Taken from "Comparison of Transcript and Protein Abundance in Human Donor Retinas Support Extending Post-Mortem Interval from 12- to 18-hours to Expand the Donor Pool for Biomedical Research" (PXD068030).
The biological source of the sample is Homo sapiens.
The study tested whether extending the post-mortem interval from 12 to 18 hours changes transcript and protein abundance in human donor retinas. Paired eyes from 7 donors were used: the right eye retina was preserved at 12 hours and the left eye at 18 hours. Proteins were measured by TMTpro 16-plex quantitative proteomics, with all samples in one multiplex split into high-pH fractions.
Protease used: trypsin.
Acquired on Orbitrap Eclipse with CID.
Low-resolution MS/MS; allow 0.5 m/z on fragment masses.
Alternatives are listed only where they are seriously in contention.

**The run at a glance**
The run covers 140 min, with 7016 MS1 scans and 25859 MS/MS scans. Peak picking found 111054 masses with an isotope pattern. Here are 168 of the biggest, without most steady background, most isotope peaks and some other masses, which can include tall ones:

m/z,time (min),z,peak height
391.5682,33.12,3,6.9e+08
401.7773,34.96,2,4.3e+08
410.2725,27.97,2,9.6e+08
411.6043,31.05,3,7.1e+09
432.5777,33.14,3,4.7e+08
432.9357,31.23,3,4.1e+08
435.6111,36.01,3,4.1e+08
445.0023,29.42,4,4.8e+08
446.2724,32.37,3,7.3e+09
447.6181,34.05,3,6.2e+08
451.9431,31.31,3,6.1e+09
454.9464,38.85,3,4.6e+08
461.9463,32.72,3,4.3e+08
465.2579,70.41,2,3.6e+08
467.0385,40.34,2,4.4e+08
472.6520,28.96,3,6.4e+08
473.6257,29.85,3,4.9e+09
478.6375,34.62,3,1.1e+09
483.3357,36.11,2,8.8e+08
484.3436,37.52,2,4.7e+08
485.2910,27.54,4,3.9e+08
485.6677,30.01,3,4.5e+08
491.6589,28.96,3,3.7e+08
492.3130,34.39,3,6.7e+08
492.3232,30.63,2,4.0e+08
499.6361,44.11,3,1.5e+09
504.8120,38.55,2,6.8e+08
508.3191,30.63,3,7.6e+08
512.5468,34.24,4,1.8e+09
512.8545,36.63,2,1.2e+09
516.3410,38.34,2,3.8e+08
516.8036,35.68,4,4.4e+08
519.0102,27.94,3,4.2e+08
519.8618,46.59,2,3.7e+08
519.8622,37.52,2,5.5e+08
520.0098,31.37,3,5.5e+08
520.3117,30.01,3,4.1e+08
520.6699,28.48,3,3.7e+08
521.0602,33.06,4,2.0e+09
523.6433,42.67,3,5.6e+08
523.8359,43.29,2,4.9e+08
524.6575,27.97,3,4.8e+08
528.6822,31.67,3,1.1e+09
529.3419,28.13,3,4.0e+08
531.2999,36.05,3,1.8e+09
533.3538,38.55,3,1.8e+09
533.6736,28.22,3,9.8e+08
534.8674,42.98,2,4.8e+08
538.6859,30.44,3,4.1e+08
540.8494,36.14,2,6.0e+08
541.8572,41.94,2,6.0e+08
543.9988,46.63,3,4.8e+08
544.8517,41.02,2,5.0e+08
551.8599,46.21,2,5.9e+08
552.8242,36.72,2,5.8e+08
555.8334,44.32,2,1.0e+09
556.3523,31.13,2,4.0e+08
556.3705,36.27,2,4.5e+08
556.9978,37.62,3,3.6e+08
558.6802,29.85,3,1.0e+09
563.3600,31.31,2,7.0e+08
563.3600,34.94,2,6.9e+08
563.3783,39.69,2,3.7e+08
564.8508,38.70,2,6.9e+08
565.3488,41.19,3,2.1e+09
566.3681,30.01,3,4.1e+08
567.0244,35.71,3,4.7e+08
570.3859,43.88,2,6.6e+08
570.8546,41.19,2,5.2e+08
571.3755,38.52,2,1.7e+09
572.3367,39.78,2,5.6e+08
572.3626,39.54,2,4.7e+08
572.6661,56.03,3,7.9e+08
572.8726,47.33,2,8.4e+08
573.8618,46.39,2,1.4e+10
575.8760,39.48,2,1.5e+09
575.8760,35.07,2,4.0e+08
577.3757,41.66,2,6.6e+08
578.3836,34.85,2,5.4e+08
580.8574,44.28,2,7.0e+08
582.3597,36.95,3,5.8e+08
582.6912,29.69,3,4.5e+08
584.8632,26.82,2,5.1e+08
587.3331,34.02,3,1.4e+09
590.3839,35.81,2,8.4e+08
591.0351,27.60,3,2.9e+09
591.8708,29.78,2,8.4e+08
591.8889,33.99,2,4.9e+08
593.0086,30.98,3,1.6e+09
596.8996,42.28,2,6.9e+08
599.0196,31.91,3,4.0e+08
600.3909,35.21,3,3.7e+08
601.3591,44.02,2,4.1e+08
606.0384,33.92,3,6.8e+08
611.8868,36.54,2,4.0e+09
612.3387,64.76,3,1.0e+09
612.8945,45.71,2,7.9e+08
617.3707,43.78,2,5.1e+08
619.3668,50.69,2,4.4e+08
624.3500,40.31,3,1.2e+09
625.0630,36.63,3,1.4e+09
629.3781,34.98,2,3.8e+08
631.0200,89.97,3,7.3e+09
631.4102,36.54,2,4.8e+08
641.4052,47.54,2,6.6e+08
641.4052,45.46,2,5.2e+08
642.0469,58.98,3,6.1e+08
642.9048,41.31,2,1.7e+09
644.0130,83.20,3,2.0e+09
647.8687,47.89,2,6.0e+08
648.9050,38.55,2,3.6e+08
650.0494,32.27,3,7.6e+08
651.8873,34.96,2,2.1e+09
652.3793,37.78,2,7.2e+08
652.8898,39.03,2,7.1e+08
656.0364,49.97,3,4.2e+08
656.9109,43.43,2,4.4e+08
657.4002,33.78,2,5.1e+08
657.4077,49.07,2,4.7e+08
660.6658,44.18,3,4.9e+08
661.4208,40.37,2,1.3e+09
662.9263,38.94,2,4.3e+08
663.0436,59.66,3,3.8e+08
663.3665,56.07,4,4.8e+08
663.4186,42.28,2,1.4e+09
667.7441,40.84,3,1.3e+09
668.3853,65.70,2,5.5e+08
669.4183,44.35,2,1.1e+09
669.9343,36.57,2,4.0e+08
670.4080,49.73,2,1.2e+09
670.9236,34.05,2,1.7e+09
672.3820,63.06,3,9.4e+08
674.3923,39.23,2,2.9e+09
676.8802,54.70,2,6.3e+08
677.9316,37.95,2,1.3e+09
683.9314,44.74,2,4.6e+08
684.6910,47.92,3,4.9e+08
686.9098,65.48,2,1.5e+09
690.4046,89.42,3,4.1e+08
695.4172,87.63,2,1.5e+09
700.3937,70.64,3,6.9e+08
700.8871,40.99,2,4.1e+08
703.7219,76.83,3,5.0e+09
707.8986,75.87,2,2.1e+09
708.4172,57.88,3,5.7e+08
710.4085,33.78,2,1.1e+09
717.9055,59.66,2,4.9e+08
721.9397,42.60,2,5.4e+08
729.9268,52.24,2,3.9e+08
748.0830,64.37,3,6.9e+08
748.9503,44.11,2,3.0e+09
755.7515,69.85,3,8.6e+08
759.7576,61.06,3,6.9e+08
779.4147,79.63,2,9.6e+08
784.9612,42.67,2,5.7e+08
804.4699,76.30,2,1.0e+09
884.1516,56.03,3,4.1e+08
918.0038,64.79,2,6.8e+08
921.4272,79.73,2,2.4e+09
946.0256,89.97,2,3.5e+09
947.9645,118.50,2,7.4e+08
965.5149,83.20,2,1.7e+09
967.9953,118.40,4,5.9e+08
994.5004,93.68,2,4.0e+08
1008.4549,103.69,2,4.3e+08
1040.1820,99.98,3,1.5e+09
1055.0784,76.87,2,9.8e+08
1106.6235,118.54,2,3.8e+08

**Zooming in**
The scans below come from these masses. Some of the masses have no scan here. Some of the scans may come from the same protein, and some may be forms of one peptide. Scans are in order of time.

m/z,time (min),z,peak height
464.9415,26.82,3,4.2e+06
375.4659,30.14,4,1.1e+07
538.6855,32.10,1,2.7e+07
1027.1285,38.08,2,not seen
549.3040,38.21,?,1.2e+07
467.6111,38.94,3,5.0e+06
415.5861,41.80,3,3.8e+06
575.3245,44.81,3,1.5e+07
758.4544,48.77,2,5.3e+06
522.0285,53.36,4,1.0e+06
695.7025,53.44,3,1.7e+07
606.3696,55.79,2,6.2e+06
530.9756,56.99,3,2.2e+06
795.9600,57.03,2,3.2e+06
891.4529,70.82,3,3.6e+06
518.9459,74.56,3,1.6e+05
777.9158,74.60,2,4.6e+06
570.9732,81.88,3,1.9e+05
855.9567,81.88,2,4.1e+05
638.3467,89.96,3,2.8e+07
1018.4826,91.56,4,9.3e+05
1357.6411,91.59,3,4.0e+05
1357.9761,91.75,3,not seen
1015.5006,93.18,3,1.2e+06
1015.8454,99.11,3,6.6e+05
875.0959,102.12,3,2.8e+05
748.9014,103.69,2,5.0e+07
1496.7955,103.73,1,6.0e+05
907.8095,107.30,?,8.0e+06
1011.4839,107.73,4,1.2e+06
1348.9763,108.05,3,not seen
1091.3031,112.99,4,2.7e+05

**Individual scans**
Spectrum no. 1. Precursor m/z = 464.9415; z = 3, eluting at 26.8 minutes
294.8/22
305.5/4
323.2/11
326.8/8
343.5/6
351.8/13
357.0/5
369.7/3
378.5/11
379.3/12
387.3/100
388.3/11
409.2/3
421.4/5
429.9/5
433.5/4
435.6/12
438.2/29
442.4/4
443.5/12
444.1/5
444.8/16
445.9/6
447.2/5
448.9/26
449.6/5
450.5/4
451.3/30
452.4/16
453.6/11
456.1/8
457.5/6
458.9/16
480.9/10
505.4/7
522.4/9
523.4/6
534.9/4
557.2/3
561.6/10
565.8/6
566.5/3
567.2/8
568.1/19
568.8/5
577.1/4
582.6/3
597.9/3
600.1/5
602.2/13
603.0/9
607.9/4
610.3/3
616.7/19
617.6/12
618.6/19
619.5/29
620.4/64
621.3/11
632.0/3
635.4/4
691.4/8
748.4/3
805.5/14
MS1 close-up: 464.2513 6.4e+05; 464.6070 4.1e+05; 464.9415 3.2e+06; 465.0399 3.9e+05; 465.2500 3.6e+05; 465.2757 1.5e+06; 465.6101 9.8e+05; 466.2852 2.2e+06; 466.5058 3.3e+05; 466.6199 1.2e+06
Proposed sequence: (+304.21)-SIN(+0.98)AGGHK(+304.21)
How sure: firm
Alternative assignments: -
Protein: Non-selective voltage-gated ion channel VDAC2 (VDAC2, P45880)
Annotated peaks:
| m/z | ion |
|---|---|
| 387.3 | y5^2+ |
| 620.4 | b3 |
| 451.3 | y1 |
| 294.8 | y2^2+ |
| 444.8 | y6^2+ |
| 805.5 | b6 |
| 351.8 | y4^2+ |
| 621.3 | b3 iso1 |
| 323.2 | y3^2+ |
| 691.4 | b4 |
| 505.4 | b2 |
| 748.4 | b5 |

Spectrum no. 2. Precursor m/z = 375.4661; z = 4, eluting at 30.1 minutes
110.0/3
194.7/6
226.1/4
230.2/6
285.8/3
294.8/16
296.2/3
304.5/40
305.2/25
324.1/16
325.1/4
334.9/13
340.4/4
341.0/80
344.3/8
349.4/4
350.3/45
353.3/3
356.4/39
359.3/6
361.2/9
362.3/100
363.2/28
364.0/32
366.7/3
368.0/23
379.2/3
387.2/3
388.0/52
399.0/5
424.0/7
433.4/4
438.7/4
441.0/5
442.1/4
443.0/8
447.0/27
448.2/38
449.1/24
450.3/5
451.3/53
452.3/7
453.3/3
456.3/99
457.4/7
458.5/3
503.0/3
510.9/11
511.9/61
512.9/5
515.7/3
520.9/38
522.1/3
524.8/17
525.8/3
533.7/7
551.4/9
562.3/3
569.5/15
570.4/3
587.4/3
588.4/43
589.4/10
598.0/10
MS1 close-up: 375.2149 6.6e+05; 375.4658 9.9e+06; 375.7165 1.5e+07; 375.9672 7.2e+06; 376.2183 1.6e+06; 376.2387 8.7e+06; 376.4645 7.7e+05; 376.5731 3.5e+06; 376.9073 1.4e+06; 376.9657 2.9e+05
Proposed sequence: (+304.21)-GPEHWHK(+304.21)
How sure: firm
Alternative assignments: -
Protein: Carbonic anhydrase 2 (CA2, P00918)
Annotated peaks:
| m/z | ion |
|---|---|
| 362.3 | b1 |
| 456.3 | y4^2+ or b5^2+ |
| 451.3 | y1 |
| 388.0 | y3^2+ |
| 350.3 | b6^3+ |
| 588.4 | y2 or b3 |
| 520.9 | y5^2+ |
| 524.8 | b6^2+ |
| 294.8 | y2^2+ or b3^2+ |
| 569.5 | y6^2+ |
| 452.3 | y1 iso1 |
| 110.0 | imm H |

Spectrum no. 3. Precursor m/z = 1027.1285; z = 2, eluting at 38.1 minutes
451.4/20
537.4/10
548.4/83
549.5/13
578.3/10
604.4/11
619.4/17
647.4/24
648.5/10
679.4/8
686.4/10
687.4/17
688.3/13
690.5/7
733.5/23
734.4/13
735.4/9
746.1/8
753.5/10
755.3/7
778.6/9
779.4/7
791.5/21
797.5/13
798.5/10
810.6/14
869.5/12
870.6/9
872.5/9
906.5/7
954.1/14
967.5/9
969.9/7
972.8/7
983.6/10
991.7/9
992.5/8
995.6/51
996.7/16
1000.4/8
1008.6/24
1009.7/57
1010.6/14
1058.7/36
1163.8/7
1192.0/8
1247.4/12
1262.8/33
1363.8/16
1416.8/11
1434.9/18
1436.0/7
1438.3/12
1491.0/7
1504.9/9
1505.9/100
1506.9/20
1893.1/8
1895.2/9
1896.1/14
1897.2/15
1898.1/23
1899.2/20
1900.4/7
Proposed sequence: (+304.21)-EEK(+304.21)PAVTAAPK(+304.21)
How sure: firm
Alternative assignments: -
Protein: Alpha-crystallin B chain (CRYAB, P02511)
Annotated peaks:
| m/z | ion |
|---|---|
| 1505.9 | b9 |
| 548.4 | y2 |
| 995.6 | b3 |
| 1058.7 | y8 |
| 1262.8 | b6 |
| 791.5 | y5 |
| 451.4 | y1 |
| 1506.9 | b9 iso1 |
| 1434.9 | b8 |
| 619.4 | y3 |
| 1363.8 | b7 |
| 996.7 | b3 iso1 |
| 810.6 | y10^2+ |
| 549.5 | y2 iso1 |
| 1416.8 | b8-H2O |
| 753.5 | b9^2+ |
| 872.5 | y6-H2O |
| 967.5 | a3 |
| 746.1 | y9^2+ |
| 1163.8 | b5 |
| 690.5 | y4 |
| 1436.0 | b8 iso1 |
| 1491.0 | y9 |

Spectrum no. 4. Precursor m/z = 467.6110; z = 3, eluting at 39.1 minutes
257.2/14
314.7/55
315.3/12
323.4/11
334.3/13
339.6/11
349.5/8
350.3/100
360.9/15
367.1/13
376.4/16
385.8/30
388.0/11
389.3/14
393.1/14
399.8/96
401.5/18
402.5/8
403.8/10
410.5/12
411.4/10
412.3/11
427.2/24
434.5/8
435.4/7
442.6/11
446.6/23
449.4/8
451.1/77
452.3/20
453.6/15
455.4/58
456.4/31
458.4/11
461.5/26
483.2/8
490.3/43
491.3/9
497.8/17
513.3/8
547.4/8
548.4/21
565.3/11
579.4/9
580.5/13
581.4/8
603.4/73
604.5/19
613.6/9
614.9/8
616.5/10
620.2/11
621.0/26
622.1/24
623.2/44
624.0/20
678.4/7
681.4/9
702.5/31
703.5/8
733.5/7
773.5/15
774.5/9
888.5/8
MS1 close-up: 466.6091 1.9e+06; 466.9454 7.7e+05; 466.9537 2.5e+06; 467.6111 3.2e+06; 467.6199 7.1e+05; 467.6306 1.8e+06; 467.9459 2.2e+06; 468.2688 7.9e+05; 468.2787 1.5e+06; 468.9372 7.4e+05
Proposed sequence: (+304.21)-AHDAVLTLTR
How sure: firm
Alternative assignments: -
Protein: Retinal guanylyl cyclase 1 (GUCY2D, Q02846)
Annotated peaks:
| m/z | ion |
|---|---|
| 350.3 | b4^2+ |
| 399.8 | b5^2+ |
| 603.4 | y5 |
| 314.7 | b3^2+ |
| 490.3 | y4 |
| 702.5 | y6 |
| 604.5 | y5 iso1 |
| 497.8 | b7-H2O^2+ |
| 773.5 | y7 |
| 389.3 | y3 |
| 257.2 | b2^2+ |
| 774.5 | y7 iso1 |
| 491.3 | y4 iso1 |
| 681.4 | b4-H2O |
| 888.5 | y8 |
| 513.3 | b2 or y9^2+ |
| 703.5 | y6 iso1 |

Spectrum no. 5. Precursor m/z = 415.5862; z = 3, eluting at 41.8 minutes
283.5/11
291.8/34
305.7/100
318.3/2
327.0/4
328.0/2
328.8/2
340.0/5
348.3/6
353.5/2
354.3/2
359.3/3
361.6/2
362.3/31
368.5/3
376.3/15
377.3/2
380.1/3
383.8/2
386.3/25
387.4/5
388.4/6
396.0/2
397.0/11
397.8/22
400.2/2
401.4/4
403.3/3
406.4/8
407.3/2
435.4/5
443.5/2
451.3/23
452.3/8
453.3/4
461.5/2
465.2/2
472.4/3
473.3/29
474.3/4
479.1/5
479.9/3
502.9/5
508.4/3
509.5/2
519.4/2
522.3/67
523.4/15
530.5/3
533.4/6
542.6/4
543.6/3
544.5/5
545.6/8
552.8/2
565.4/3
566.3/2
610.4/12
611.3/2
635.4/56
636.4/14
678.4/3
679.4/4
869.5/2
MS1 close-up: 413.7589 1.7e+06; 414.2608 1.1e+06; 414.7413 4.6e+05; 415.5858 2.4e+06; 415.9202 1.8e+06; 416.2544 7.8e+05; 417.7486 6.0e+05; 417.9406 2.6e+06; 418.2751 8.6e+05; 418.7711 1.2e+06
Proposed sequence: (+304.21)-APHLAYLR
How sure: firm
Alternative assignments: -
Protein: Acetyl-CoA acetyltransferase, cytosolic (ACAT2, Q9BWD1)
Annotated peaks:
| m/z | ion |
|---|---|
| 305.7 | b3^2+ |
| 522.3 | y4 |
| 635.4 | y5 |
| 362.3 | b4^2+ |
| 473.3 | b2 |
| 451.3 | y3 |
| 397.8 | b5^2+ |
| 523.4 | y4 iso1 |
| 376.3 | b1 |
| 636.4 | y5 iso1 |
| 610.4 | b3 |
| 452.3 | y3 iso1 |
| 348.3 | a1 |
| 435.4 | y7^2+ |
| 474.3 | b2 iso1 |
| 611.3 | b3 iso1 |
| 869.5 | y7 |
| 377.3 | b1 iso1 |

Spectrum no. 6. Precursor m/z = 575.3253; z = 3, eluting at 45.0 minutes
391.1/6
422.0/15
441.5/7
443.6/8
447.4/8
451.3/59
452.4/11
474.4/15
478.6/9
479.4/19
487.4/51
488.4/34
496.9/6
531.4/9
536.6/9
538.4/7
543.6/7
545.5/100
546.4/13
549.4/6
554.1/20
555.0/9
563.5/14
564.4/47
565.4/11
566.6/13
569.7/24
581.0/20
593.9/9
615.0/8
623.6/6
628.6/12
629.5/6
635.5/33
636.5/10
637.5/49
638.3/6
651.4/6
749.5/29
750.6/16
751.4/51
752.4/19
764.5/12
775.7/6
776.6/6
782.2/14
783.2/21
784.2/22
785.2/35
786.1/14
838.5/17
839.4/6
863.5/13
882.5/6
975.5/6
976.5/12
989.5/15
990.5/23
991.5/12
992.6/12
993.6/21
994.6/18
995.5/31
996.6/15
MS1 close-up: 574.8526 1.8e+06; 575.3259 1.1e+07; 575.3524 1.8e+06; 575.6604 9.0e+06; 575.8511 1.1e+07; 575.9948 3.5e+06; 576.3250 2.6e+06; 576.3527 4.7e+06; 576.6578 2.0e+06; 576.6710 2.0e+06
Proposed sequence: (+304.21)-PFSN(+0.98)SHNALK(+304.21)
How sure: firm
Alternative assignments: -
Protein: Creatine kinase B-type (CKB, P12277)
Annotated peaks:
| m/z | ion |
|---|---|
| 545.5 | b7^2+ |
| 451.3 | y1 |
| 487.4 | y6^2+ |
| 751.4 | b4 |
| 637.5 | b9^2+ |
| 564.4 | y2 |
| 635.5 | y3 |
| 749.5 | y4 |
| 581.0 | b8^2+ |
| 752.4 | b4 iso1 |
| 838.5 | b5 |
| 750.6 | y4 iso1 |
| 565.4 | y2 iso1 |
| 452.4 | y1 iso1 |
| 975.5 | b6 |
| 549.4 | b2 |
| 839.4 | b5 iso1 |

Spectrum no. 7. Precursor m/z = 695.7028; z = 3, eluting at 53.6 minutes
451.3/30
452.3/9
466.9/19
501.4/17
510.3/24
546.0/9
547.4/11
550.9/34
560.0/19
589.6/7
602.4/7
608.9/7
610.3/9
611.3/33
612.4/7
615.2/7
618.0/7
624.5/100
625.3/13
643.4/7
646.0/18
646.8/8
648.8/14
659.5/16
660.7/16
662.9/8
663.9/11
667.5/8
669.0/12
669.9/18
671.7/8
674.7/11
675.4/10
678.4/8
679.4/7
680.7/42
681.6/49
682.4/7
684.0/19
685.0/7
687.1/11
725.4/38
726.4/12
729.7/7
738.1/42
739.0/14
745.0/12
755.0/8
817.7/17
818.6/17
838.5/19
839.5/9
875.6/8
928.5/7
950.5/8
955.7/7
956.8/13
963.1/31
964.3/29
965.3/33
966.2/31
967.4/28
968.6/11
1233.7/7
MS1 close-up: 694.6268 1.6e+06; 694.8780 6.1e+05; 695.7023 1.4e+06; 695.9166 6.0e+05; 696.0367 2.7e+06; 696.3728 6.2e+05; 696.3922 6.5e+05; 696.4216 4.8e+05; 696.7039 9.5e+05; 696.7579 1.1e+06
Proposed sequence: (+304.21)-VFEHDSVELNC(+57.02)K(+304.21)
How sure: firm
Alternative assignments: -
Protein: S-formylglutathione hydrolase (ESD, P10768)
Annotated peaks:
| m/z | ion |
|---|---|
| 624.5 | b8^2+ |
| 680.7 | b9^2+ |
| 738.1 | b10^2+ |
| 725.4 | y3 |
| 550.9 | b7-H2O^2+ |
| 611.3 | y2 |
| 451.3 | y1 |
| 510.3 | b6^2+ |
| 466.9 | b5^2+ |
| 838.5 | y4 |
| 560.0 | b7^2+ |
| 501.4 | b6-H2O^2+ |
| 726.4 | y3 iso1 |
| 839.5 | y4 iso1 |
| 452.3 | y1 iso1 |
| 950.5 | y5-NH3 |
| 612.4 | y2 iso1 |

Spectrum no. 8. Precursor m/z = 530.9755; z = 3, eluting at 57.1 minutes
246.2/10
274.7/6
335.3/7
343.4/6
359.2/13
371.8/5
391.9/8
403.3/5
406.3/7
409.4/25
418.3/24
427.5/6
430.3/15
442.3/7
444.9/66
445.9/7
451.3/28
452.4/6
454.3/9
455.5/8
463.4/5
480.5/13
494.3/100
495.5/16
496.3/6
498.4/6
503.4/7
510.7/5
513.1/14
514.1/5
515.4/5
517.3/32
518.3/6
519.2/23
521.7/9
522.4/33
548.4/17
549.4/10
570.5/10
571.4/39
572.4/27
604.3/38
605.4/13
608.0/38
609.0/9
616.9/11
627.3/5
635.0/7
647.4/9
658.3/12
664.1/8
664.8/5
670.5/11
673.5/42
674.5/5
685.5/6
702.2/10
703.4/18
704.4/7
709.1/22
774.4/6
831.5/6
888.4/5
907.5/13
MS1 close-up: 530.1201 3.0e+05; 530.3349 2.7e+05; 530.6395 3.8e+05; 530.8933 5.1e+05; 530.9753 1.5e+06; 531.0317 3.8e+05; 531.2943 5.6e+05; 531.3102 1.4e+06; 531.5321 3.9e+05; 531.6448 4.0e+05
Proposed sequence: (+304.21)-TPGSLGAVSSALAR
How sure: good
Alternative assignments: -
Protein: Retinal guanylyl cyclase 1 (GUCY2D, Q02846)
Annotated peaks:
| m/z | ion |
|---|---|
| 494.3 | b8^2+ |
| 444.9 | b7^2+ |
| 673.5 | b12^2+ |
| 604.3 | y6 |
| 608.0 | b11-H2O^2+ |
| 517.3 | y5 |
| 709.1 | b13^2+ |
| 703.4 | y7 |
| 430.3 | y4 |
| 359.2 | y3 |
| 605.4 | y6 iso1 |
| 616.9 | b11^2+ |
| 246.2 | y2 |
| 647.4 | b4 |
| 503.4 | b2 |
| 704.4 | y7 iso1 |
| 406.3 | b1 |
| 831.5 | y9 |
| 518.3 | y5 iso1 |
| 774.4 | y8 |
| 888.4 | b7 |

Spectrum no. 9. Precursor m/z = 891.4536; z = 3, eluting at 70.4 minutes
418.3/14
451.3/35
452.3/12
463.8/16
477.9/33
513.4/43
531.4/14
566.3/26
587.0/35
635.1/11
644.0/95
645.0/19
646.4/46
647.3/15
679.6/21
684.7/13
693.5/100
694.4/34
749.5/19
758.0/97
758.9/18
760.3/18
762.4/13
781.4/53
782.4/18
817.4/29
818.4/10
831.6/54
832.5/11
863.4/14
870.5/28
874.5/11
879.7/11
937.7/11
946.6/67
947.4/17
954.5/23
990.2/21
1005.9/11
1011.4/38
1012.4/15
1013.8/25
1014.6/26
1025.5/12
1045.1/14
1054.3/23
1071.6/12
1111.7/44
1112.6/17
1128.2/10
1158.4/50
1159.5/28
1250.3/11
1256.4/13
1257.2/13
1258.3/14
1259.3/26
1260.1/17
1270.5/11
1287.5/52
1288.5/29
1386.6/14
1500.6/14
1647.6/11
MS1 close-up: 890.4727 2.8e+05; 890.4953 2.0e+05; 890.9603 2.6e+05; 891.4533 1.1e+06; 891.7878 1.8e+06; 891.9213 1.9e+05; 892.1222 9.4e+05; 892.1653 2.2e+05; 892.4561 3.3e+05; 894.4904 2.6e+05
Proposed sequence: (+304.21)-ILNN(+0.98)GHAFNVEFDDSQDK(+304.21)
How sure: tentative
Alternative assignments: (+304.21)-ILN(+0.98)NGHAFNVEFDDSQDK(+304.21) [speculative]
The peaks do not settle the modification site.
Protein: Carbonic anhydrase 2 (CA2, P00918)
Annotated peaks, taking the likeliest candidate:
| m/z | ion |
|---|---|
| 693.5 | b10^2+ |
| 758.0 | b11^2+ |
| 644.0 | b9^2+ |
| 946.6 | b14^2+ |
| 831.6 | b12^2+ |
| 781.4 | y4 |
| 1287.5 | y8 |
| 1158.4 | y7 |
| 1111.7 | b17^2+ |
| 513.4 | b7^2+ |
| 1011.4 | y6 |
| 451.3 | y1 |
| 587.0 | b8^2+ |
| 694.4 | y3 |
| 477.9 | b6^2+ |
| 817.4 | b5 |
| 1288.5 | y8 iso1 |
| 1159.5 | y7 iso1 |
| 1014.6 | y15^2+ |
| 566.3 | y2 |
| 1054.3 | b16^2+ |
| 954.5 | b6 |
| 990.2 | b15^2+ |
| 782.4 | y4 iso1 |
| 760.3 | b4 |
| 1012.4 | y6 iso1 |
| 418.3 | b1 |
| 1500.6 | y10 |
| 531.4 | b2 |
| 1386.6 | y9 |
| 1045.1 | b16-H2O^2+ |
| 452.3 | y1 iso1 |
| 1071.6 | y16^2+ |
| 1025.5 | b7 |
| 1647.6 | y11 |
| 818.4 | b5 iso1 |
| 1128.2 | y17^2+ |

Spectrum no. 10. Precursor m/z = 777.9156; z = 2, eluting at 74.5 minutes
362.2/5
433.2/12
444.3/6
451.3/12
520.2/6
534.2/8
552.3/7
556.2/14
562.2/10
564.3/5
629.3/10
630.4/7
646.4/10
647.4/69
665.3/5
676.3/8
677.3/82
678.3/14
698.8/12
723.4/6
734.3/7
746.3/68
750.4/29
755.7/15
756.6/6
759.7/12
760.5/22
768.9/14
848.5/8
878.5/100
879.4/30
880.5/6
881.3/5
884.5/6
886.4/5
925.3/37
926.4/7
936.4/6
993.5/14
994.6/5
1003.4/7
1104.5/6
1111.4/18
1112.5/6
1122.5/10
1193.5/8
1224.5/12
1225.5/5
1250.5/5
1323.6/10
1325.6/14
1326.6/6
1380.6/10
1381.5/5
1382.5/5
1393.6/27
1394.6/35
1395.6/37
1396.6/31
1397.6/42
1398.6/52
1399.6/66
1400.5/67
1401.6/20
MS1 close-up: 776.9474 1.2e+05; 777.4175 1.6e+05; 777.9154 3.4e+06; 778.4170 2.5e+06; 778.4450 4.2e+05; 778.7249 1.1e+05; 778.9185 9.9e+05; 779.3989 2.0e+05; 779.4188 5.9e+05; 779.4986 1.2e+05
Proposed sequence: (+304.21)-GAEDTFWLVGR
How sure: firm
Alternative assignments: -
Protein: Retinal guanylyl cyclase 1 (GUCY2D, Q02846)
Annotated peaks:
| m/z | ion |
|---|---|
| 878.5 | y7 |
| 677.3 | b4 |
| 925.3 | b6 |
| 879.4 | y7 iso1 |
| 1111.4 | b7 |
| 993.5 | y8 |
| 678.3 | b4 iso1 |
| 768.9 | precursor-H2O^2+ |
| 433.2 | b2 |
| 1224.5 | b8 |
| 1323.6 | b9 |
| 1122.5 | y9 |
| 562.2 | b3 |
| 1380.6 | b10 |
| 534.2 | a3 |
| 1193.5 | y10 |
| 926.4 | b6 iso1 |
| 1104.5 | y9-H2O |
| 444.3 | y4 |
| 1112.5 | b7 iso1 |
| 362.2 | b1 |
| 994.6 | y8 iso1 |
| 1381.5 | b10 iso1 |
| 1225.5 | b8 iso1 |

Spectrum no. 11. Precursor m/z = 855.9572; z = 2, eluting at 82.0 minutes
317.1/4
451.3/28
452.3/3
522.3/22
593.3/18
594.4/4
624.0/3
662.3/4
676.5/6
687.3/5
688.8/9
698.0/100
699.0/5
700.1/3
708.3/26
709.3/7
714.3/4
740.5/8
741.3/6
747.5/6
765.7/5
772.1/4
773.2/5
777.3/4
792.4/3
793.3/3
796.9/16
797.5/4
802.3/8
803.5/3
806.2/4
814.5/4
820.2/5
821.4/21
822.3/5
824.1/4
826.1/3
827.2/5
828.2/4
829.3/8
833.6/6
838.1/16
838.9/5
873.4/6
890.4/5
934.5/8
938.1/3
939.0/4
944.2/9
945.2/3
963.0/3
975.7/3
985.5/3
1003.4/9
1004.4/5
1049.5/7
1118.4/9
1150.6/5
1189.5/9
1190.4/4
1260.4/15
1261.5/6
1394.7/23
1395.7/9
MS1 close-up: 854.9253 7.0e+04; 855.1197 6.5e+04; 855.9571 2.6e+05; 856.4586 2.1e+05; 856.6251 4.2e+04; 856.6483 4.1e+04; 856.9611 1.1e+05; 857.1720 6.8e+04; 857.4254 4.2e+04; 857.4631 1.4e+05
Proposed sequence: C(+57.02)GVPFTDLLDAAK(+304.21)
How sure: firm
Alternative assignments: -
Protein: AMP deaminase 2 (AMPD2, Q01433)
Annotated peaks:
| m/z | ion |
|---|---|
| 698.0 | y10^2+ |
| 451.3 | y1 |
| 708.3 | y4 |
| 1394.7 | y10 |
| 522.3 | y2 |
| 821.4 | y5 |
| 593.3 | y3 |
| 1260.4 | b12 |
| 1003.4 | b9 |
| 1395.7 | y10 iso1 |
| 688.8 | y10-H2O^2+ |
| 1118.4 | b10 |
| 1189.5 | b11 |
| 934.5 | y6 |
| 709.3 | y4 iso1 |
| 1049.5 | y7 |
| 1261.5 | b12 iso1 |
| 747.5 | y11^2+ |
| 1150.6 | y8 |
| 890.4 | b8 |
| 822.3 | y5 iso1 |
| 1004.4 | b9 iso1 |
| 317.1 | b3 |
| 777.3 | b7 |
| 1190.4 | b11 iso1 |
| 662.3 | b6 |
| 594.4 | y3 iso1 |
| 985.5 | b9-H2O |
| 452.3 | y1 iso1 |

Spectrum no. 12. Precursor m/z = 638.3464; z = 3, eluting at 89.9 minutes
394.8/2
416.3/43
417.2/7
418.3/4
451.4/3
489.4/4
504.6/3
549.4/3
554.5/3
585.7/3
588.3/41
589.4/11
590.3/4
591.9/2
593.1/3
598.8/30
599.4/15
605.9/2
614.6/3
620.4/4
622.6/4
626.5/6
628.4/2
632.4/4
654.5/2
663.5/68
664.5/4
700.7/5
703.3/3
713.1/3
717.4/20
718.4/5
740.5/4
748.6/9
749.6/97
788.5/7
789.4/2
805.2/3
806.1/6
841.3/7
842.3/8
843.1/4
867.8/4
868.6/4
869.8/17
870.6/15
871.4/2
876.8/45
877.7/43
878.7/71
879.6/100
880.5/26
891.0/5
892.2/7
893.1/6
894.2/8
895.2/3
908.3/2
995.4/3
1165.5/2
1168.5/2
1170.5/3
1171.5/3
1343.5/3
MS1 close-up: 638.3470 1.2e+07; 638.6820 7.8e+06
Proposed sequence: (+304.21)-LAVEALSSLDGDLAGR, carrying a sodium ion in place of a proton (+21.982 Da) at an undetermined site
How sure: tentative
Alternative assignments: -
Protein: Creatine kinase B-type (CKB, P12277), if the peptide is right
Annotated peaks:
| m/z | ion |
|---|---|
| 749.6 | b12^2+ |
| 663.5 | y13^2+ or b10^2+ |
| 416.3 | y4 |
| 588.3 | y6 |
| 598.8 | y12^2+ |
| 717.4 | b4 |
| 869.8 | b15^2+ |
| 589.4 | y6 iso1 |
| 748.6 | y15^2+ |
| 417.2 | y4 iso1 |
| 788.5 | b5 |
| 806.1 | b13^2+ |
| 718.4 | b4 iso1 |
| 489.4 | b2 |
| 995.4 | y10-NH3 |
| 789.4 | b5 iso1 |

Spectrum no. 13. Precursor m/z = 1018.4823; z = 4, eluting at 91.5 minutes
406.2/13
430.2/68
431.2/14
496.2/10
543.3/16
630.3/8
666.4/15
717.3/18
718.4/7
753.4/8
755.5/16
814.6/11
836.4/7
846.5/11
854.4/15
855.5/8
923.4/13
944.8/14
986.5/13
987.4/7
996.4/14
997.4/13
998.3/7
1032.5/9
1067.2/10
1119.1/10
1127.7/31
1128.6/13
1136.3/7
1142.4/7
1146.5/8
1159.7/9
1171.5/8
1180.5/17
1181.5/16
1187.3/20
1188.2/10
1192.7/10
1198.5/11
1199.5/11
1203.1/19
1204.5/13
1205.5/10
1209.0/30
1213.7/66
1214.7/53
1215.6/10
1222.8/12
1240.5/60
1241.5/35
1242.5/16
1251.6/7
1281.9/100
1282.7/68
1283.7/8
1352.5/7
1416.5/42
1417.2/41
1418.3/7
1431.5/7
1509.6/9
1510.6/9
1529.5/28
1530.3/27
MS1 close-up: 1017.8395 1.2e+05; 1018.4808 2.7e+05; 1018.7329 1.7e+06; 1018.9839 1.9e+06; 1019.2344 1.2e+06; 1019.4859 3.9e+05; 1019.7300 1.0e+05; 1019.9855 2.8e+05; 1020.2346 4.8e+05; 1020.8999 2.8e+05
Proposed sequence: (+304.21)-TPYSTC(+57.02)PEPGDPFGSMATATAPAALEGGWESSLPASR
How sure: firm
Alternative assignments: -
Protein: Transmembrane protein 221 (TMEM221, A6NGB7)
Annotated peaks:
| m/z | ion |
|---|---|
| 1281.9 | y26^2+ |
| 430.2 | y4 |
| 1213.7 | b21-H2O^2+ |
| 1240.5 | b8 |
| 1416.5 | y29^2+ |
| 1241.5 | b8 iso1 |
| 1127.7 | b19-H2O^2+ |
| 1529.5 | y31^2+ |
| 1187.3 | b20^2+ |
| 717.3 | y7 |
| 543.3 | y5 |
| 854.4 | b5 |
| 666.4 | b3 |
| 996.4 | b6-H2O |
| 431.2 | y4 iso1 |
| 406.2 | b1 |
| 986.5 | y20^2+ |
| 1222.8 | b21^2+ |
| 814.6 | y16^2+ |
| 846.5 | y8 |
| 1032.5 | y9 |
| 1509.6 | b11 |
| 1159.7 | y24^2+ |
| 1510.6 | b11 iso1 |
| 855.5 | b5 iso1 |
| 753.4 | b4 |
| 1146.5 | y11 |
| 630.3 | y6 |
| 836.4 | b5-H2O |
| 718.4 | y7 iso1 |
| 1136.3 | b19^2+ |

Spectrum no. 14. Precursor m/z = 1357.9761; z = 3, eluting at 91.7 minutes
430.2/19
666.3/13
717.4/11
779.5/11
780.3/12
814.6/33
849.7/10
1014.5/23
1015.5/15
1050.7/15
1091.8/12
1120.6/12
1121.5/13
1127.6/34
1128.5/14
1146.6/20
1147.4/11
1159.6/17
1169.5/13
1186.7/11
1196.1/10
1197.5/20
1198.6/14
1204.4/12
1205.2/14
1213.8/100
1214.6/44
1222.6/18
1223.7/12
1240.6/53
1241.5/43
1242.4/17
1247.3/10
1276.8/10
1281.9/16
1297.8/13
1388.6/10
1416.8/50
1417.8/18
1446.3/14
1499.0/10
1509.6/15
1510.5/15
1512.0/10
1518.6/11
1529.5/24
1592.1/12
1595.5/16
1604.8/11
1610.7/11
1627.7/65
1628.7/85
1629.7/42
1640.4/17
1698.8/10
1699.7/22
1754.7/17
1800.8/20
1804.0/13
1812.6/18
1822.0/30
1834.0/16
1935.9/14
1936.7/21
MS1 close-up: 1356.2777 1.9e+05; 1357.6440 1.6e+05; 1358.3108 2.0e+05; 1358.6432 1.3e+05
Proposed sequence: (+304.21)-TPYSTC(+57.02)PEPGDPFGSMATATAPAALEGGWESSLPASR selected as M+1
How sure: good
Alternative assignments: -
Protein: Transmembrane protein 221 (TMEM221, A6NGB7)
Annotated peaks:
| m/z | ion |
|---|---|
| 1213.8 | b21-H2O^2+ |
| 1627.7 | y16 |
| 1240.6 | b8 |
| 1241.5 | b8 iso1 |
| 1127.6 | b19-H2O^2+ |
| 814.6 | y16^2+ |
| 1529.5 | y31^2+ |
| 1014.5 | b6 |
| 1146.6 | y11 |
| 430.2 | y4 |
| 1222.6 | b21^2+ or b8-H2O |
| 1159.6 | y24^2+ |
| 1281.9 | y26^2+ |
| 1509.6 | b11 |
| 1510.5 | b11 iso1 |
| 1297.8 | b23-H2O^2+ |
| 666.3 | b3 |
| 717.4 | y7 |
| 1147.4 | y11 iso1 |
| 1610.7 | y16-NH3 |
| 1698.8 | y17 |
| 1388.6 | y13 |

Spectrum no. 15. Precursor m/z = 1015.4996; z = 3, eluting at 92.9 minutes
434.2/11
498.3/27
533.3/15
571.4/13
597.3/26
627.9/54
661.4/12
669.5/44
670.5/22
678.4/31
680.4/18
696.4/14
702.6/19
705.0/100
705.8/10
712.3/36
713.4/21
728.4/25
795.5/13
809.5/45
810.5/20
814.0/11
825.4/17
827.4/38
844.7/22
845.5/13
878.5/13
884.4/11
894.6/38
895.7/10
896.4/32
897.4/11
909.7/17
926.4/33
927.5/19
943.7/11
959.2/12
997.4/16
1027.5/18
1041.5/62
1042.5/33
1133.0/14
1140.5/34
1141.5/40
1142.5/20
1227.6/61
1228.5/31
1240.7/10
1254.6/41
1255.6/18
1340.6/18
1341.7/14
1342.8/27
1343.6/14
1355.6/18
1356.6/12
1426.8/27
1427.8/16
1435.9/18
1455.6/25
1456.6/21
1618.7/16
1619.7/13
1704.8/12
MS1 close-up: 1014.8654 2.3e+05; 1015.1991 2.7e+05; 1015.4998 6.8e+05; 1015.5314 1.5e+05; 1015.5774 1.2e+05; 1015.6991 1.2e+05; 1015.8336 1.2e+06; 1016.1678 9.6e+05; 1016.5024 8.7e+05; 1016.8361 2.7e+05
Proposed sequence: (+304.21)-EVFESMNLTAYDLSVDTLDVHADR
How sure: firm
Alternative assignments: -
Protein: AMP deaminase 2 (AMPD2, Q01433)
Annotated peaks:
| m/z | ion |
|---|---|
| 1041.5 | y9 |
| 1227.6 | y11 |
| 627.9 | b8^2+ |
| 809.5 | b4 |
| 1254.6 | b8 |
| 1141.5 | b7 |
| 712.3 | y6 |
| 1140.5 | y10 |
| 1042.5 | y9 iso1 |
| 926.4 | y8 |
| 896.4 | b5 |
| 678.4 | b9^2+ |
| 1228.5 | y11 iso1 |
| 1342.8 | b21^2+ |
| 1426.8 | b10 or b23-H2O^2+ |
| 498.3 | y4 |
| 597.3 | y5 |
| 1455.6 | y13 |
| 728.4 | y13^2+ |
| 713.4 | y6 iso1 |
| 1456.6 | y13 iso1 |
| 1142.5 | b7 iso1 |
| 810.5 | b4 iso1 |
| 927.5 | y8 iso1 |
| 1435.9 | b23^2+ |
| 1355.6 | b9 |
| 1340.6 | y12 |
| 1027.5 | b6 |
| 1255.6 | b8 iso1 |
| 680.4 | b3 |
| 909.7 | b13^2+ |
| 825.4 | y7 |
| 1618.7 | y14 |
| 533.3 | b2 |
| 1341.7 | y12 iso1 |
| 1619.7 | y14 iso1 |
| 878.5 | b5-H2O |
| 1704.8 | b12 |
| 1356.6 | b9 iso1 |
| 434.2 | b1 |
| 897.4 | b5 iso1 |

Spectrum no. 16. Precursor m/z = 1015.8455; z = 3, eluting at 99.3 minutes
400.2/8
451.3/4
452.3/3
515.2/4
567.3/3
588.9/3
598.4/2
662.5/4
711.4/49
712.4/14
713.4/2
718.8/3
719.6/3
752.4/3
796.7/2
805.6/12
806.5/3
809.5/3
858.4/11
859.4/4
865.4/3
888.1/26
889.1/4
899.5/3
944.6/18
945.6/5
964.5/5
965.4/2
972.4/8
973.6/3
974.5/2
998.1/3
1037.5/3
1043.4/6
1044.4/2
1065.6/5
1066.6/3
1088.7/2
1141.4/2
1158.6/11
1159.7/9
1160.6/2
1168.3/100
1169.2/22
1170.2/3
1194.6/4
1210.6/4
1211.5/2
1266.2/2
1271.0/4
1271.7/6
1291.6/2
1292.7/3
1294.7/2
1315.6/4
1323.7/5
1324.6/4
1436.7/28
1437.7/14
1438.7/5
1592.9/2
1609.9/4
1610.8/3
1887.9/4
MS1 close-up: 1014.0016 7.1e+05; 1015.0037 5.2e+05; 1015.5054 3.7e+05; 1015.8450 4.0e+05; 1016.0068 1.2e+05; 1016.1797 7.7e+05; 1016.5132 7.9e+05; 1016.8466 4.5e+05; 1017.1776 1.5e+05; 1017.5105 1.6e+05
Proposed sequence: (+304.21)-M(+15.99)YSYVTEELPQLIN(+0.98)ANFPVDPQR
How sure: fair
Alternative assignments: (+304.21)-M(+15.99)YSYVTEELPQLINAN(+0.98)FPVDPQR [speculative]
The peaks do not settle the modification site.
Protein: S-formylglutathione hydrolase (ESD, P10768)
Annotated peaks, taking the likeliest candidate:
| m/z | ion |
|---|---|
| 1168.3 | b17^2+ |
| 711.4 | y6 |
| 1436.7 | b9 |
| 888.1 | b12^2+ |
| 944.6 | b13^2+ |
| 712.4 | y6 iso1 |
| 1437.7 | b9 iso1 |
| 805.6 | y14^2+ |
| 858.4 | y7 |
| 1158.6 | y10 |
| 1159.7 | y10 iso1 |
| 972.4 | y8 |
| 400.2 | y3 |
| 1043.4 | y9 |
| 1271.7 | y11 |
| 964.5 | b5 |
| 1065.6 | b6 |
| 859.4 | y7 iso1 |
| 515.2 | y4 |
| 1194.6 | b7 |
| 1609.9 | y14 |
| 1887.9 | b13 |
| 865.4 | b4 |
| 1066.6 | b6 iso1 |
| 1610.8 | y14 iso1 |
| 452.3 | b1 |
| 1266.2 | b19^2+ |
| 965.4 | b5 iso1 |
| 1044.4 | y9 iso1 |

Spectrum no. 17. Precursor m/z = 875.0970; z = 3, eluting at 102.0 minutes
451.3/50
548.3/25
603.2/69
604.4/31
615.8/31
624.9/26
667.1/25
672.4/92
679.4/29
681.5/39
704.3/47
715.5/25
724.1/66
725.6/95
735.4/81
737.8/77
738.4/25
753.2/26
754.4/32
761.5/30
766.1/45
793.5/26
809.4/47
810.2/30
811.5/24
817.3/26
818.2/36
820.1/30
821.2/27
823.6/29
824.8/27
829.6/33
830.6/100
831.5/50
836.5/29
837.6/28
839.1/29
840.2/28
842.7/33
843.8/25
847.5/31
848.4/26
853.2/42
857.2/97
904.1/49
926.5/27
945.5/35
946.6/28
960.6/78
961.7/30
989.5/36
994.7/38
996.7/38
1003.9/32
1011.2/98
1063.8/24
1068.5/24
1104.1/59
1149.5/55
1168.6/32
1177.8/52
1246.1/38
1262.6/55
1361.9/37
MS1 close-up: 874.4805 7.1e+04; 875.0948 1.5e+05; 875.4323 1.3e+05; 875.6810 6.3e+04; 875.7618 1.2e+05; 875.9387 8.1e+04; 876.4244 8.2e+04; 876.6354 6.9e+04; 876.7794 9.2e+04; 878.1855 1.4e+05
Proposed sequence: (+304.21)-IGEMPLTDSILC(+57.02)DGLTDAFHN
How sure: firm
Alternative assignments: -
Protein: Acetyl-CoA acetyltransferase, cytosolic (ACAT2, Q9BWD1)
Annotated peaks:
| m/z | ion |
|---|---|
| 1011.2 | b16^2+ |
| 735.4 | b4 |
| 960.6 | b15^2+ |
| 603.2 | y5 |
| 1262.6 | y11 |
| 1149.5 | y10 |
| 1177.8 | b19^2+ |
| 904.1 | b14^2+ |
| 704.3 | y6 |
| 681.5 | b10^2+ |
| 1246.1 | b20^2+ |
| 1361.9 | b10 |
| 818.2 | b12^2+ |
| 989.5 | y9 |
| 945.5 | b6 |
| 1168.6 | b19-H2O^2+ |
| 679.4 | y12-H2O^2+ |
| 817.3 | y7 |
| 624.9 | b9^2+ |
| 1068.5 | b17^2+ |

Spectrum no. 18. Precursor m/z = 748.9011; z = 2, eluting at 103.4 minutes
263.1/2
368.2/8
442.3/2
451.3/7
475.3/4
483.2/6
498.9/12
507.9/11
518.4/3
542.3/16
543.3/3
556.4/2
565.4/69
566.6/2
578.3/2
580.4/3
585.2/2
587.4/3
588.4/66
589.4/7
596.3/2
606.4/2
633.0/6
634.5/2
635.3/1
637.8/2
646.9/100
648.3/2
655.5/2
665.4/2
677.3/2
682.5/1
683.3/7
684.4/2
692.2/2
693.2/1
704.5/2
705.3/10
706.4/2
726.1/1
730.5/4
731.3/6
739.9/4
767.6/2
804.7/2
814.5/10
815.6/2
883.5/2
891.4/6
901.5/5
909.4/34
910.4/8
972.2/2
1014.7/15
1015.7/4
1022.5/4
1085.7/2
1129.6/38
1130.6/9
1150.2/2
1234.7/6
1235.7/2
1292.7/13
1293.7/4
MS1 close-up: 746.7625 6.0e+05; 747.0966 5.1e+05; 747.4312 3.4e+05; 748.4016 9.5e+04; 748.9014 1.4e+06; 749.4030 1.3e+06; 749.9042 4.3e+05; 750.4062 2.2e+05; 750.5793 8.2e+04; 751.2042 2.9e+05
Proposed sequence: (+304.21)-GLLPESLDYW
How sure: firm
Alternative assignments: -
Protein: Carbonic anhydrase 2 (CA2, P00918)
Annotated peaks:
| m/z | ion |
|---|---|
| 588.4 | b3 |
| 1129.6 | b8 |
| 909.4 | y7 |
| 1014.7 | b7 |
| 1292.7 | b9 |
| 814.5 | b5 |
| 1130.6 | b8 iso1 |
| 910.4 | y7 iso1 |
| 368.2 | y2 |
| 683.3 | y5 |
| 589.4 | b3 iso1 |
| 483.2 | y3 |
| 891.4 | y7-H2O |
| 901.5 | b6 |
| 475.3 | b2 |
| 1015.7 | b7 iso1 |
| 1022.5 | y8 |
| 1293.7 | b9 iso1 |
| 739.9 | precursor-H2O^2+ |
| 596.3 | y4 |
| 815.6 | b5 iso1 |
| 883.5 | b6-H2O |
| 665.4 | y5-H2O |
| 684.4 | y5 iso1 |

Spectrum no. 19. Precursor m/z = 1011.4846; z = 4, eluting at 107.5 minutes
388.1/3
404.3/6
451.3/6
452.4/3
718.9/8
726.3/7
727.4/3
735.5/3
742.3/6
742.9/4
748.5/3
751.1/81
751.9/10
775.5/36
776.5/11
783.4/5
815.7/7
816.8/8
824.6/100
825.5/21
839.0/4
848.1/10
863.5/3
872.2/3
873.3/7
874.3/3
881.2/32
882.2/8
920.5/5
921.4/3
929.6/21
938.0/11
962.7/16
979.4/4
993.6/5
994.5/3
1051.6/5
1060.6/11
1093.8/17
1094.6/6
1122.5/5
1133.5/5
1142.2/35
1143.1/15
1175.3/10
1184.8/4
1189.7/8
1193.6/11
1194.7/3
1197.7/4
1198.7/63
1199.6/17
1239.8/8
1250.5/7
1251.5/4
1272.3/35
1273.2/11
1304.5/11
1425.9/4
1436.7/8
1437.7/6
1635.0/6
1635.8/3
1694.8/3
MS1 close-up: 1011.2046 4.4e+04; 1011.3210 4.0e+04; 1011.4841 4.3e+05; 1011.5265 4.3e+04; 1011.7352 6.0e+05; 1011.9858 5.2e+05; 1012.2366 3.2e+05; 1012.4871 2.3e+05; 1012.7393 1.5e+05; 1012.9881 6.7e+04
Proposed sequence: (+304.21)-VQTDDGSDAGWEEYFDYIFPEDAANQPNLK(+304.21)
How sure: firm
Alternative assignments: -
Protein: Crooked neck-like protein 1 (CRNKL1, Q9BZJ0)
Annotated peaks:
| m/z | ion |
|---|---|
| 824.6 | y12^2+ |
| 751.1 | y11^2+ |
| 1198.7 | b18^2+ |
| 775.5 | y4 |
| 1272.3 | b19^2+ |
| 1142.2 | b17^2+ |
| 881.2 | y13^2+ |
| 929.6 | b14^2+ |
| 1093.8 | y16^2+ |
| 962.7 | y14^2+ |
| 1193.6 | b9 |
| 776.5 | y4 iso1 |
| 1060.6 | b16^2+ |
| 1304.5 | y19^2+ |
| 1175.3 | y17^2+ |
| 848.1 | b13^2+ |
| 1436.7 | b11 |
| 718.9 | b11^2+ |
| 1189.7 | b18-H2O^2+ |
| 1239.8 | y18^2+ |
| 1250.5 | b10 |
| 1635.0 | b26^2+ |
| 451.3 | y1 |
| 404.3 | b1 |
| 1437.7 | b11 iso1 |
| 920.5 | b6 |
| 1122.5 | b8 |
| 1051.6 | b16-H2O^2+ |
| 1251.5 | b10 iso1 |
| 1425.9 | y21^2+ |
| 863.5 | b5 |
| 1194.7 | b9 iso1 |
| 748.5 | b4 |
| 1694.8 | b13 |
| 921.4 | b6 iso1 |

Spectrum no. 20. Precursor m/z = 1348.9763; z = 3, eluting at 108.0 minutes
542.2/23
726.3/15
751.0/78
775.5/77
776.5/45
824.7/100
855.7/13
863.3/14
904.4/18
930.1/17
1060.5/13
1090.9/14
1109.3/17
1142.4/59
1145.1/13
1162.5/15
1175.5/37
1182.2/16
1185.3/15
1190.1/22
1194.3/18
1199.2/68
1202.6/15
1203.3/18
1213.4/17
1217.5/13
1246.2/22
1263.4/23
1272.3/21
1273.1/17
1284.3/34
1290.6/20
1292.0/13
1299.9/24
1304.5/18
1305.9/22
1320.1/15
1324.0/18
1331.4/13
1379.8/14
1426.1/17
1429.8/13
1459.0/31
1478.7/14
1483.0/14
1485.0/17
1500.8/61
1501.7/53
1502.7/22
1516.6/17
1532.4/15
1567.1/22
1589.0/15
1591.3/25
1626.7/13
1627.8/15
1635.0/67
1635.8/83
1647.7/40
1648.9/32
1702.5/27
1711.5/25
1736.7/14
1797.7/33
Proposed sequence: (+304.21)-VQTDDGSDAGWEEYFDYIFPEDAANQPN(+0.98)LK(+304.21) selected as M+1
How sure: speculative
Alternative assignments: (+304.21)-VQTDDGSDAGWEEYFDYIFPEDAANQ(+0.98)PNLK(+304.21) selected as M+1 [speculative]; (+304.21)-VQTDDGSDAGWEEYFDYIFPEDAANQPNLK(+304.21) selected as M+2 [speculative]; (+304.21)-VQ(+0.98)TDDGSDAGWEEYFDYIFPEDAANQPNLK(+304.21) selected as M+1 [speculative]
The 1 Da shift has two readings: isotope or deamidation.
Protein: Crooked neck-like protein 1 (CRNKL1, Q9BZJ0), if the peptide is right
Annotated peaks, taking the likeliest candidate:
| m/z | ion |
|---|---|
| 1635.0 | b26^2+ |
| 1142.4 | b17^2+ |
| 1175.5 | y17^2+ or b9-H2O |
| 1797.7 | b29^2+ |
| 1591.3 | y25^2+ |
| 1263.4 | b19-H2O^2+ |
| 1272.3 | b19^2+ |
| 904.4 | y5 |
| 1304.5 | y19^2+ |
| 1426.1 | y21^2+ |
| 863.3 | b5 |
| 1060.5 | b16^2+ |

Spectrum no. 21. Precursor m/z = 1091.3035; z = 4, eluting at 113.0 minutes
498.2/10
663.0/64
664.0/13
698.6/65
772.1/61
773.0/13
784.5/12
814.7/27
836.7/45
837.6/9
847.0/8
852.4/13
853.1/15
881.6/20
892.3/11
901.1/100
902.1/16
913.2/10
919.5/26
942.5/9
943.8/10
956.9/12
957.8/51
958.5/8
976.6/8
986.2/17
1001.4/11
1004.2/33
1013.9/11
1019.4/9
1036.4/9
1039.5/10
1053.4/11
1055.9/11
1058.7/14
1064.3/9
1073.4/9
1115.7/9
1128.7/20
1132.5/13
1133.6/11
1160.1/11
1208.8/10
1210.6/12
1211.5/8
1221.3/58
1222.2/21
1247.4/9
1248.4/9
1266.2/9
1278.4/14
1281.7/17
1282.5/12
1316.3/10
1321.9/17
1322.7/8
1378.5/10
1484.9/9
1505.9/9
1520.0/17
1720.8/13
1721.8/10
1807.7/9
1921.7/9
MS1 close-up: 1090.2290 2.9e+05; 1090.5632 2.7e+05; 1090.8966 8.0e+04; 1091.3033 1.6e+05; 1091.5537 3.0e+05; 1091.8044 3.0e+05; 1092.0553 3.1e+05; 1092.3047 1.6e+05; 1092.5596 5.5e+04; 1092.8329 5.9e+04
Proposed sequence: TDSLTGEDSLLDC(+57.02)SLLSNPTTDLLEEFAPTAISAPVHK(+304.21)
How sure: firm
Alternative assignments: -
Protein: AP2-associated protein kinase 1 (AAK1, Q2M2I8)
Annotated peaks:
| m/z | ion |
|---|---|
| 901.1 | y14^2+ |
| 698.6 | y11^2+ |
| 663.0 | y10^2+ |
| 772.1 | y12^2+ |
| 1221.3 | y20^2+ |
| 957.8 | y15^2+ |
| 836.7 | y13^2+ |
| 814.7 | y20^3+ |
| 919.5 | y23^3+ |
| 881.6 | y22^3+ |
| 986.2 | y25^3+ |
| 1520.0 | b28^2+ |
| 1321.9 | y22^2+ |
| 1281.7 | b24^2+ |
| 1278.4 | y21^2+ |
| 1720.8 | b16 |
| 1132.5 | b11 |
| 1210.6 | y9-NH3 |
| 784.5 | y4 |
| 1133.6 | b11 iso1 |
| 1378.5 | y23^2+ |
| 1039.5 | y26^3+ |
| 1316.3 | y34^3+ |
| 1721.8 | b16 iso1 |
| 1247.4 | b12 |
| 1248.4 | b12 iso1 |
| 942.5 | y6 |
| 1921.7 | b18 |
| 1019.4 | b10 |
| 1807.7 | b17 |
| 1211.5 | y9-NH3 iso1 |

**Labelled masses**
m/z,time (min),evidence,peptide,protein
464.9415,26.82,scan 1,(+304.21)-SIN(+0.98)AGGHK(+304.21),VDAC2
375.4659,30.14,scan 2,(+304.21)-GPEHWHK(+304.21),CA2
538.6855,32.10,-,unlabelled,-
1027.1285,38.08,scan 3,(+304.21)-EEK(+304.21)PAVTAAPK(+304.21),CRYAB
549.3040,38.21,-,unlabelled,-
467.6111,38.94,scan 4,(+304.21)-AHDAVLTLTR,GUCY2D
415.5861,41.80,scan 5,(+304.21)-APHLAYLR,ACAT2
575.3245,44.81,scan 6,(+304.21)-PFSN(+0.98)SHNALK(+304.21),CKB
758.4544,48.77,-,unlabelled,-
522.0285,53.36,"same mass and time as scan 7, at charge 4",(+304.21)-VFEHDSVELNC(+57.02)K(+304.21),ESD
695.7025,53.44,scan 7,(+304.21)-VFEHDSVELNC(+57.02)K(+304.21),ESD
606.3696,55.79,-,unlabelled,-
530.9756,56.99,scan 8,(+304.21)-TPGSLGAVSSALAR,GUCY2D
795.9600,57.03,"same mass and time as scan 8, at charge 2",(+304.21)-TPGSLGAVSSALAR,GUCY2D
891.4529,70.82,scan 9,(+304.21)-ILNN(+0.98)GHAFNVEFDDSQDK(+304.21) (site uncertain),CA2
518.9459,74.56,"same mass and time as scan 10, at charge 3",(+304.21)-GAEDTFWLVGR,GUCY2D
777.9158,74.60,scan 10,(+304.21)-GAEDTFWLVGR,GUCY2D
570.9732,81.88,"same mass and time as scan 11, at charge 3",C(+57.02)GVPFTDLLDAAK(+304.21),AMPD2
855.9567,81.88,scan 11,C(+57.02)GVPFTDLLDAAK(+304.21),AMPD2
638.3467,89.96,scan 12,"(+304.21)-LAVEALSSLDGDLAGR, carrying a sodium ion in place of a proton (+21.982 Da) at an undetermined site (only a guess)","CKB, if the peptide is right"
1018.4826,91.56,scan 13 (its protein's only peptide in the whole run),(+304.21)-TPYSTC(+57.02)PEPGDPFGSMATATAPAALEGGWESSLPASR,TMEM221 (rests on one peptide)
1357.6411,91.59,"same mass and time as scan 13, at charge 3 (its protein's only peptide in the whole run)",(+304.21)-TPYSTC(+57.02)PEPGDPFGSMATATAPAALEGGWESSLPASR,TMEM221 (rests on one peptide)
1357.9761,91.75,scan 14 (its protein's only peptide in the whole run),(+304.21)-TPYSTC(+57.02)PEPGDPFGSMATATAPAALEGGWESSLPASR selected as M+1,TMEM221 (rests on one peptide)
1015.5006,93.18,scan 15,(+304.21)-EVFESMNLTAYDLSVDTLDVHADR,AMPD2
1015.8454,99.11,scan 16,(+304.21)-M(+15.99)YSYVTEELPQLIN(+0.98)ANFPVDPQR (site uncertain),ESD
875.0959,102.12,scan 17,(+304.21)-IGEMPLTDSILC(+57.02)DGLTDAFHN,ACAT2
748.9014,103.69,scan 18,(+304.21)-GLLPESLDYW,CA2
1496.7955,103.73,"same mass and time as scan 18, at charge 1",(+304.21)-GLLPESLDYW,CA2
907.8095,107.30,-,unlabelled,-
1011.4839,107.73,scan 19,(+304.21)-VQTDDGSDAGWEEYFDYIFPEDAANQPNLK(+304.21),CRNKL1
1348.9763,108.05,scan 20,(+304.21)-VQTDDGSDAGWEEYFDYIFPEDAANQPN(+0.98)LK(+304.21) selected as M+1 (only a guess),"CRNKL1, if the peptide is right"
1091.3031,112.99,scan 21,TDSLTGEDSLLDC(+57.02)SLLSNPTTDLLEEFAPTAISAPVHK(+304.21),AAK1

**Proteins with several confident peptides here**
- Scans 2, 9 and 18: 3 peptides of Carbonic anhydrase 2 (CA2, P00918). These scans cover residues 12-18, 59-76 and 182-191 of its 260 residues.
- Scans 4, 8 and 10: 3 peptides of Retinal guanylyl cyclase 1 (GUCY2D, Q02846). These scans cover residues 107-120, 304-313 and 1049-1059 of its 1103 residues.
- Scans 5 and 17: 2 peptides of Acetyl-CoA acetyltransferase, cytosolic (ACAT2, Q9BWD1). These scans cover residues 125-132 and 137-157 of its 397 residues.
- Scans 7 and 16: 2 peptides of S-formylglutathione hydrolase (ESD, P10768). These scans cover residues 18-29 and 120-142 of its 282 residues.
- Scans 11 and 15: 2 peptides of AMP deaminase 2 (AMPD2, Q01433). These scans cover residues 176-188 and 404-427 of its 825 residues.